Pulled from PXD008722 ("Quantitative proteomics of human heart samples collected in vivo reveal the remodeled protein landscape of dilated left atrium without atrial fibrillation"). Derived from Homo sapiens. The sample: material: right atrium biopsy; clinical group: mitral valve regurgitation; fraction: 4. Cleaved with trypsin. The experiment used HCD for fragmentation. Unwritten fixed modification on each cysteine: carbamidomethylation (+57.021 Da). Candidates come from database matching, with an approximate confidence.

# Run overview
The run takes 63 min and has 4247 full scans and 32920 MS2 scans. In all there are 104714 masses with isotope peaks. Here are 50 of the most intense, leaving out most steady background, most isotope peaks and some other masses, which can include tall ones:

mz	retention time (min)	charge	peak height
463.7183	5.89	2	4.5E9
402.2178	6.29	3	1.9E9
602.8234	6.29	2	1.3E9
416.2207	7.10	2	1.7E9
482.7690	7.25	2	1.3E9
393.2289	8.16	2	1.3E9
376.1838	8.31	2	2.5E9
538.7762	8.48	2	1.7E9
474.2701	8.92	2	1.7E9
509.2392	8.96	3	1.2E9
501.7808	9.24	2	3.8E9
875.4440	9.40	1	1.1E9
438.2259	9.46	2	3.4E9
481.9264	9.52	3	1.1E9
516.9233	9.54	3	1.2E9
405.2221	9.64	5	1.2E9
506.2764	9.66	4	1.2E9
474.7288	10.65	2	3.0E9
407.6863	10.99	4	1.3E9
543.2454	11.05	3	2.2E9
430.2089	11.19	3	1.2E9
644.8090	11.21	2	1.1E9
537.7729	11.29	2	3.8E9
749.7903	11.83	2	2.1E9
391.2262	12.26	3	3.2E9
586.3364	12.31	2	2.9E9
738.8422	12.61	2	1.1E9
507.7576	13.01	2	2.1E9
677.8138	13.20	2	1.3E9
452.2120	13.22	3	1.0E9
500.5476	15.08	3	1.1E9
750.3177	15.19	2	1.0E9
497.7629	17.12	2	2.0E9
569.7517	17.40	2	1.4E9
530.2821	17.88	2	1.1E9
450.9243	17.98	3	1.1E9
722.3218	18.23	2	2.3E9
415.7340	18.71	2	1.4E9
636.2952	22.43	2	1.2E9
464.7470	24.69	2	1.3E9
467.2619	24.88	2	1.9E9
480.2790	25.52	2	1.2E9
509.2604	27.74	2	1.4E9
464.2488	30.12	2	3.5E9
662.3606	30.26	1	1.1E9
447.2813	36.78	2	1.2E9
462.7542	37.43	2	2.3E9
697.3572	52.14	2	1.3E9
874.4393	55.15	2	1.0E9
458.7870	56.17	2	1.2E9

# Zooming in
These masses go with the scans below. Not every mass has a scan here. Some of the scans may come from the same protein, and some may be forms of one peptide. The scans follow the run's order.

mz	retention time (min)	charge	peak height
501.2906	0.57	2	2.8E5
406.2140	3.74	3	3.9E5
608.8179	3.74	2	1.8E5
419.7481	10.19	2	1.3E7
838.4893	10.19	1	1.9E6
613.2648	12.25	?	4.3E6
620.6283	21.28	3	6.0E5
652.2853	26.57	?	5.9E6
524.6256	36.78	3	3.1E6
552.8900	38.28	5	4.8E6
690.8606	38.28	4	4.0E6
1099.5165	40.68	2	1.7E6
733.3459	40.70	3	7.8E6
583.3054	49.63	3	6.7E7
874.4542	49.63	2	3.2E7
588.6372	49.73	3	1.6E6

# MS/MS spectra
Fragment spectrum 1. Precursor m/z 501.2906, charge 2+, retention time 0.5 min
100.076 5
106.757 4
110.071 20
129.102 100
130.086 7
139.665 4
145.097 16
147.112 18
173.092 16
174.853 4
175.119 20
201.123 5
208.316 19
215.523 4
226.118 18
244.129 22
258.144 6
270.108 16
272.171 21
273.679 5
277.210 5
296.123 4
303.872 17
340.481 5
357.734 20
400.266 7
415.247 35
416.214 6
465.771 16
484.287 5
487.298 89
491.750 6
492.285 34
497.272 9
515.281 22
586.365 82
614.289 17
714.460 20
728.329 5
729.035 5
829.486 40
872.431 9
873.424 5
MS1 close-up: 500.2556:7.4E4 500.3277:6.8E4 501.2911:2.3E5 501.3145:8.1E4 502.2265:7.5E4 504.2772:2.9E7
Interpretation: ATDKVSKPR
Estimated probability: 0.99
Annotation: 175.119 y1; 272.171 y2; 400.266 y3; 487.298 y4; 586.365 y5; 714.460 y6; 357.734 y6^2; 829.486 y7; 415.247 y7^2; 465.771 y8^2; 173.092 b2; 416.214 b4; 515.281 b5; 258.144 b5^2; 270.108 b3-18; 497.272 b5-18; 145.097 a2; 492.285 parent-18^2; 244.129 internal DK

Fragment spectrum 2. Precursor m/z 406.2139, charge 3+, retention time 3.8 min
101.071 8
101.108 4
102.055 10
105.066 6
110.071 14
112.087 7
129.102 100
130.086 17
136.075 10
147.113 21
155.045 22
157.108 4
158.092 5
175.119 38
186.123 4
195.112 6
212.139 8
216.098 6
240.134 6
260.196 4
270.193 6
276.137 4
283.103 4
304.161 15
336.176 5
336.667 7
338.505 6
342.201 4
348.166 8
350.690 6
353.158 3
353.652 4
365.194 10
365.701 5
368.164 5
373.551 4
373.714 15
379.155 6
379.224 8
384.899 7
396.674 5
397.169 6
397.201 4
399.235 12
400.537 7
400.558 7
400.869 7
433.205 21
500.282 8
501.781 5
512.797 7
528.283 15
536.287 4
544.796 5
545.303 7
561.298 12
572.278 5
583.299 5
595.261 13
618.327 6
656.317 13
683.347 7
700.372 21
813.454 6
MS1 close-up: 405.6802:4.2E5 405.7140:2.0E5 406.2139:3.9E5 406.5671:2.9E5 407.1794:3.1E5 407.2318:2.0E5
Interpretation: RIEEQKEER
Estimated probability: 0.98
Annotation: 175.119 y1; 304.161 y2; 433.205 y3; 561.298 y4; 270.193 b2; 399.235 b3; 157.108 y1-18; 158.092 y1-17; 336.176 y5-18^2; 336.667 y5-17^2; 400.537 parent-17^3; 101.071 imm(Q); 101.108 imm(K); 102.055 imm(E); 112.087 imm(R-17); 400.869 parent-17^3 isotope

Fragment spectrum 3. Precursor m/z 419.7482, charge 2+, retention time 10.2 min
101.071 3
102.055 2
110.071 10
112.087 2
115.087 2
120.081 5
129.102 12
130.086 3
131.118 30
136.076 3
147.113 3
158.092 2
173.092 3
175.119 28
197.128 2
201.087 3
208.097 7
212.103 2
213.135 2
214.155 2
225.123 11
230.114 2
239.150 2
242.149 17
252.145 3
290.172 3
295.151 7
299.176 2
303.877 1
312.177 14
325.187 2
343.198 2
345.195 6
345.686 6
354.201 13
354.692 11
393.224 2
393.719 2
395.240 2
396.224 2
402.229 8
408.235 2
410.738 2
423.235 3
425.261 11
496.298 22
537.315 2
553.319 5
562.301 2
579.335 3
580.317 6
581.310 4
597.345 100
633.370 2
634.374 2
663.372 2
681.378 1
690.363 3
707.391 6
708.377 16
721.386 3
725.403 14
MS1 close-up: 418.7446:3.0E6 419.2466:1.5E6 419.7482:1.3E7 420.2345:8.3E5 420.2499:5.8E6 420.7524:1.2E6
Interpretation: LQTAIHR
Estimated probability: 0.99
Annotation: 175.119 y1; 312.177 y2; 425.261 y3; 496.298 y4; 597.345 y5; 299.176 y5^2; 725.403 y6; 242.149 b2; 343.198 b3; 158.092 y1-17; 295.151 y2-17; 408.235 y3-17; 579.335 y5-18; 580.317 y5-17; 290.172 y5-18^2; 707.391 y6-18; 708.377 y6-17; 354.201 y6-18^2; 354.692 y6-17^2; 225.123 b2-17; 325.187 b3-18; 396.224 b4-18; 214.155 a2; 410.738 parent-18^2; 173.092 internal TA; 212.103 internal QT-18; 230.114 internal QT; 423.235 internal TAIH; 101.071 imm(Q); 110.071 imm(H); 112.087 imm(R-17)

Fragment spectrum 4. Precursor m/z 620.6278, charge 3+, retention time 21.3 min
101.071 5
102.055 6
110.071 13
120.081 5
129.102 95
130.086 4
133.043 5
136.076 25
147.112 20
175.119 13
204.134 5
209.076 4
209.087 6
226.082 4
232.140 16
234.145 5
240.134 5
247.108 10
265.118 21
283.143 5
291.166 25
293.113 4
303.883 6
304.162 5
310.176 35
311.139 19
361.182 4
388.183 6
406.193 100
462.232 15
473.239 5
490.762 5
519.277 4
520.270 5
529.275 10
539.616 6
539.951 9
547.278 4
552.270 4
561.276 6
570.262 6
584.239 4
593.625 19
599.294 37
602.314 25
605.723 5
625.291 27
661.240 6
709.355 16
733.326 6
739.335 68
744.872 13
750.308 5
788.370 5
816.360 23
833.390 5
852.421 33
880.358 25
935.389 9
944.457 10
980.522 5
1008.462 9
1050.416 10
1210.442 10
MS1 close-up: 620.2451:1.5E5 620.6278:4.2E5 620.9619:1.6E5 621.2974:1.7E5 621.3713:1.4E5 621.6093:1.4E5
Interpretation: ERM[+15.9949]FNGEKINYTEGR
Estimated probability: 0.99
Annotation: 175.119 y1; 232.140 y2; 361.182 y3; 462.232 y4; 625.291 y5; 739.335 y6; 852.421 y7; 980.522 y8; 490.762 y8^2; 880.358 b7; 1008.462 b8; 561.276 b9^2; 816.360 b7-64; 944.457 b8-64; 552.270 b9-18^2; 102.055 a1; 599.294 parent-64^3; 120.081 imm(F); 136.076 imm(Y)

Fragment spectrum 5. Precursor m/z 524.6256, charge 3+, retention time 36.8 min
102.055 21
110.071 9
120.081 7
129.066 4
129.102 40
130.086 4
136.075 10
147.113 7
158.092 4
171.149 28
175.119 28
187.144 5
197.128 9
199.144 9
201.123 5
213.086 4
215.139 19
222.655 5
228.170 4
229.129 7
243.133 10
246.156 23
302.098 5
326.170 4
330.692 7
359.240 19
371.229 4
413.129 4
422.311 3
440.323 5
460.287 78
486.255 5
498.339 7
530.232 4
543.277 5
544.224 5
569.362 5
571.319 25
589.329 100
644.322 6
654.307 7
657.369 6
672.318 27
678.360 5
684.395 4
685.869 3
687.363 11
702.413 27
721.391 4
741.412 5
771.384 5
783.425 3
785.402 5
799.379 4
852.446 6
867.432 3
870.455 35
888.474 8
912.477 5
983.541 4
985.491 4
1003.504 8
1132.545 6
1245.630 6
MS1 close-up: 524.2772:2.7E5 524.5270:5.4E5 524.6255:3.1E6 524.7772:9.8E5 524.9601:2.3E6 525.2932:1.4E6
Interpretation: REFRLEGEPVALR
Estimated probability: 0.90
Annotation: 175.119 y1; 359.240 y3; 684.395 y6; 741.412 y7; 870.455 y8; 983.541 y9; 589.329 b4; 702.413 b5; 888.474 b7; 158.092 y1-17; 852.446 y8-18; 571.319 b4-18; 326.170 internal EPV; 102.055 imm(E); 120.081 imm(F)

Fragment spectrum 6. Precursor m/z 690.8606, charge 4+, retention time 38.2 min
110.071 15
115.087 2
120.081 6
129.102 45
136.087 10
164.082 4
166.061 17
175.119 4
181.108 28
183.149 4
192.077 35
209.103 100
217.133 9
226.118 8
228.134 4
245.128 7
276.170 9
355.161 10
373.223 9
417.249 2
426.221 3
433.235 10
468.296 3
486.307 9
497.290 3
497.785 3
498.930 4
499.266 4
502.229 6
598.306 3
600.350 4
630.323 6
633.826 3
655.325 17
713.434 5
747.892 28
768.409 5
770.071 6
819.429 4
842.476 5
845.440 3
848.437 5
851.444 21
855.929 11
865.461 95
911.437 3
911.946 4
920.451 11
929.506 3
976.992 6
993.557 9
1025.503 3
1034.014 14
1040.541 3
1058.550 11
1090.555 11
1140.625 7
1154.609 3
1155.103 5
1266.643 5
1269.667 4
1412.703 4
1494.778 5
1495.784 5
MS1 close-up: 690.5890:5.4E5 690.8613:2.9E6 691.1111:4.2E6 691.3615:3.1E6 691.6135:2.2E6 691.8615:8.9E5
Interpretation: AHPFKINLESEPQEFKPIGTAHNR
Estimated probability: 0.99
Annotation: 175.119 y1; 426.221 y3; 598.306 y5; 655.325 y6; 768.409 y7; 865.461 y8; 433.235 y8^2; 993.557 y9; 1140.625 y10; 1269.667 y11; 1494.778 y13; 747.892 y13^2; 498.930 y13^3; 855.929 y15^2; 920.451 y16^2; 976.992 y17^2; 1034.014 y18^2; 1090.555 y19^2; 1154.609 y20^2; 770.071 y20^3; 851.444 y22^3; 209.103 b2; 1266.643 b11; 633.826 b11^2; 848.437 y8-17; 911.437 y16-18^2; 1025.503 y18-17^2; 181.108 a2; 217.133 internal PF-28; 226.118 internal PQ; 228.134 internal IN; 245.128 internal PF; 276.170 internal FK; 355.161 internal EPQ; 373.223 internal PFK; 486.307 internal PFKI; 502.229 internal PQEF; 600.350 internal PFKIN; 630.323 internal PQEFK; 713.434 internal PFKINL; 110.071 imm(H); 120.081 imm(F); 499.266 y13^3 isotope; 911.946 y16-18^2 isotope; 1155.103 y20^2 isotope; 1495.784 y13 isotope

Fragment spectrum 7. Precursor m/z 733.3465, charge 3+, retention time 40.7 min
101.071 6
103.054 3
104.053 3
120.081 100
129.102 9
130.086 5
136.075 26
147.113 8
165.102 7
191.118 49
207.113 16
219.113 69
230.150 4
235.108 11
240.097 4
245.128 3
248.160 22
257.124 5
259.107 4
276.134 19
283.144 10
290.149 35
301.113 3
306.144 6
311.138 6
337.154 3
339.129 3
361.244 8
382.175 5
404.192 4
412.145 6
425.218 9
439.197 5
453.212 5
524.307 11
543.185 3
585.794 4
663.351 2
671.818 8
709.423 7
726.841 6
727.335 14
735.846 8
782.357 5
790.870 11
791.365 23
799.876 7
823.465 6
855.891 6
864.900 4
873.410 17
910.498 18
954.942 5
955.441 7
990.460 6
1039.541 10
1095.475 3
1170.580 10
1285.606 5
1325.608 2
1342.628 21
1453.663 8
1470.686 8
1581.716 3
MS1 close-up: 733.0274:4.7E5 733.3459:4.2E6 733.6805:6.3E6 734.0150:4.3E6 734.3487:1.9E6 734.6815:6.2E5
Interpretation: FAAYFQQGDMESNGKYITK
Estimated probability: 0.99
Annotation: 147.113 y1; 248.160 y2; 361.244 y3; 524.307 y4; 709.423 y6; 823.465 y7; 910.498 y8; 1039.541 y9; 1170.580 y10; 585.794 y10^2; 1285.606 y11; 1342.628 y12; 671.818 y12^2; 1470.686 y13; 735.846 y13^2; 799.876 y14^2; 873.410 y15^2; 954.942 y16^2; 990.460 y17^2; 219.113 b2; 290.149 b3; 453.212 b4; 129.102 y1-18; 130.086 y1-17; 230.150 y2-18; 1325.608 y12-17; 1453.663 y13-17; 726.841 y13-18^2; 1581.716 y14-17; 790.870 y14-18^2; 791.365 y14-17^2; 864.900 y15-17^2; 191.118 a2; 425.218 a4; 727.335 parent-18^3; 207.113 internal AY-28; 235.108 internal AY; 257.124 internal QQ; 276.134 internal FQ; 283.144 internal YF-28; 301.113 internal QGD; 306.144 internal AAY; 311.138 internal YF; 382.175 internal AYF; 404.192 internal FQQ; 439.197 internal YFQ; 101.071 imm(Q); 104.053 imm(M); 120.081 imm(F); 136.075 imm(Y); 955.441 y16^2 isotope

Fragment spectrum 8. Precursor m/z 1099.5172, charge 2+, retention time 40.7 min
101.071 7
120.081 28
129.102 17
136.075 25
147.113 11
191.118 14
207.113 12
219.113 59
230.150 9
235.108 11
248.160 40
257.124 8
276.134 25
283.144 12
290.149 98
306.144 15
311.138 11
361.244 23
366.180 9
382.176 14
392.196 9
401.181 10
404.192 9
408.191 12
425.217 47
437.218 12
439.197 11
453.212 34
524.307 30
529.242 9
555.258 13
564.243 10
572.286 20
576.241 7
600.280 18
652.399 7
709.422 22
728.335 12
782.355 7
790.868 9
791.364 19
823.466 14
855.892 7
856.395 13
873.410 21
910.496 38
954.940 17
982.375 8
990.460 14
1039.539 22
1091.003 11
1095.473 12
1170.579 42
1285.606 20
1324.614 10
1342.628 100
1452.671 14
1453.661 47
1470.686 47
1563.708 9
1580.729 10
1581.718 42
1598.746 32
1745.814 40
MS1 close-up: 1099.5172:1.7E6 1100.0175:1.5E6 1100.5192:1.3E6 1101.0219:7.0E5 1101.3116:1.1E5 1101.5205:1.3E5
Same neutral mass as scan 7, at another charge and at about the same time. The peaks in common include that scan's y9, y10, y11, y12, y13, y15^2, y16^2 and y17^2.
Interpretation: FAAYFQQGDMESNGKYITK
Estimated probability: 0.99
Annotation: 147.113 y1; 248.160 y2; 361.244 y3; 524.307 y4; 652.399 y5; 709.422 y6; 823.466 y7; 910.496 y8; 1039.539 y9; 1170.579 y10; 1285.606 y11; 1342.628 y12; 1470.686 y13; 1598.746 y14; 1745.814 y15; 873.410 y15^2; 954.940 y16^2; 990.460 y17^2; 219.113 b2; 290.149 b3; 453.212 b4; 600.280 b5; 728.335 b6; 856.395 b7; 129.102 y1-18; 230.150 y2-18; 1324.614 y12-18; 1452.671 y13-18; 1453.661 y13-17; 1580.729 y14-18; 1581.718 y14-17; 790.868 y14-18^2; 791.364 y14-17^2; 191.118 a2; 425.217 a4; 572.286 a5; 1091.003 parent-17^2; 207.113 internal AY-28; 235.108 internal AY; 257.124 internal QQ; 276.134 internal FQ; 283.144 internal YF-28; 306.144 internal AAY; 311.138 internal YF; 382.176 internal AYF; 404.192 internal FQQ; 439.197 internal YFQ; 101.071 imm(Q); 120.081 imm(F); 136.075 imm(Y)

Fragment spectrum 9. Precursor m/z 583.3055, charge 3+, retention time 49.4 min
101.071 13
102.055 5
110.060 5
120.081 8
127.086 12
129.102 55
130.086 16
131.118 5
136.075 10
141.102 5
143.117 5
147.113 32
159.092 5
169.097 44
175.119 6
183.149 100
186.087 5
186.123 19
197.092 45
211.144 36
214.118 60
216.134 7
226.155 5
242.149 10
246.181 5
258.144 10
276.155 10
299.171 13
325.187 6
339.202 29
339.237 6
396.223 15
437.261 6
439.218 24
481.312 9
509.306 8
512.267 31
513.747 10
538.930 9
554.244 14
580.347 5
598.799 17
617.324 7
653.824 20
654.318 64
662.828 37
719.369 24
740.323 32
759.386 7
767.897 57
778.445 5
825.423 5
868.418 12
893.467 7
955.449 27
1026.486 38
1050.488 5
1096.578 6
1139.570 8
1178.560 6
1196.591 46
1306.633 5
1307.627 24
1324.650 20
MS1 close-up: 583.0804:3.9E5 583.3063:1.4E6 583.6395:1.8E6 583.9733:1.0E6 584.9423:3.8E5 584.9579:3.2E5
Interpretation: VNPIQGLASKWDYEK
Estimated probability: 0.99
Annotation: 147.113 y1; 276.155 y2; 439.218 y3; 554.244 y4; 740.323 y5; 868.418 y6; 955.449 y7; 1026.486 y8; 513.747 y8^2; 1139.570 y9; 1196.591 y10; 598.799 y10^2; 1324.650 y11; 662.828 y11^2; 719.369 y12^2; 767.897 y13^2; 512.267 y13^3; 214.118 b2; 129.102 y1-18; 130.086 y1-17; 258.144 y2-18; 1306.633 y11-18; 1307.627 y11-17; 653.824 y11-18^2; 654.318 y11-17^2; 759.386 y13-17^2; 197.092 b2-17; 186.123 a2; 183.149 internal PI-28; 186.087 internal QG; 211.144 internal PI; 216.134 internal SK; 242.149 internal IQ; 299.171 internal IQG; 325.187 internal NPI; 339.202 internal PIQ; 396.223 internal PIQG; 509.306 internal PIQGL; 580.347 internal PIQGLA; 101.071 imm(Q); 102.055 imm(E); 136.075 imm(Y); 159.092 imm(W)

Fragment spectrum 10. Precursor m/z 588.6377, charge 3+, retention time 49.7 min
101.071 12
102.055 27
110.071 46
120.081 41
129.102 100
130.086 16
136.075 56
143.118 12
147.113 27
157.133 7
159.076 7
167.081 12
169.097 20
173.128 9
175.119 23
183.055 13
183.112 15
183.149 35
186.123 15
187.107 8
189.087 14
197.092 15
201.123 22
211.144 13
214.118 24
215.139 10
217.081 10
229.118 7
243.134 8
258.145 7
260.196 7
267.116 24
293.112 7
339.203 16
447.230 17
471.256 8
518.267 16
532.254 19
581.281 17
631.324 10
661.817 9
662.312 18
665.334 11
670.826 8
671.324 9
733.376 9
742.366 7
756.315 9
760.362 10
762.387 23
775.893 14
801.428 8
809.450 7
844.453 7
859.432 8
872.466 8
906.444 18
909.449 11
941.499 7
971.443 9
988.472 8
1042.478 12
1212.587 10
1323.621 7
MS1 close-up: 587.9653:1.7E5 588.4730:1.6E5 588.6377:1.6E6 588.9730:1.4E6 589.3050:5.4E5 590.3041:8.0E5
Compared with scan 9, the neutral mass is about 16.00 Da heavier. Recurring here: that scan's b2 and y1. Moved by the same mass, divided by the ion's charge: that scan's y5 to 756.315, y7 to 971.443, y8 to 1042.478, y10 to 1212.587, y11^2 to 670.826.
Interpretation: VNPIQGLASKW[+15.9949]DYEK
Estimated probability: 0.70
Annotation: 147.113 y1; 756.315 y5; 971.443 y7; 1042.478 y8; 1212.587 y10; 670.826 y11^2; 775.893 y13^2; 214.118 b2; 129.102 y1-18; 130.086 y1-17; 258.145 y2-18; 1323.621 y11-17; 661.817 y11-18^2; 662.312 y11-17^2; 197.092 b2-17; 186.123 a2; 339.203 internal PIQ; 101.071 imm(Q); 102.055 imm(E); 136.075 imm(Y); 671.324 y11^2 isotope

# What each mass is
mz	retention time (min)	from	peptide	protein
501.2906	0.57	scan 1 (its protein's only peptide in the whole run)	ATDKVSKPR	FBXO30 (rests on one peptide)
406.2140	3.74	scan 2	RIEEQKEER	MINK1
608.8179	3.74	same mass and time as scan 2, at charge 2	RIEEQKEER	MINK1
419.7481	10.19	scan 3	LQTAIHR	GFM2
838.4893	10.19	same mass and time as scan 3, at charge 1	LQTAIHR	GFM2
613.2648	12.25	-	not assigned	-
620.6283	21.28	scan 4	ERM[+15.9949]FNGEKINYTEGR	GPI
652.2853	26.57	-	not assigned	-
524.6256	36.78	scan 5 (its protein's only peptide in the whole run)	REFRLEGEPVALR	IL1R2 (rests on one peptide)
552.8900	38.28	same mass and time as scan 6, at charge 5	AHPFKINLESEPQEFKPIGTAHNR	PDLIM3 (or a close relative)
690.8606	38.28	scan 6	AHPFKINLESEPQEFKPIGTAHNR	PDLIM3 (or a close relative)
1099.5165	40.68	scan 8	FAAYFQQGDMESNGKYITK	GPI
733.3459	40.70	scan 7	FAAYFQQGDMESNGKYITK	GPI
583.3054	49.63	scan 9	VNPIQGLASKWDYEK	COX4I1
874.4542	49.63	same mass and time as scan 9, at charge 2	VNPIQGLASKWDYEK	COX4I1
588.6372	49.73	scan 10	VNPIQGLASKW[+15.9949]DYEK (uncertain)	COX4I1, if the peptide is right

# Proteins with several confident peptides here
- Scans 4, 7 and 8: 2 peptides of Glucose-6-phosphate isomerase (GPI, P06744). These scans cover residues 82-96 and 348-366 of its 558 residues.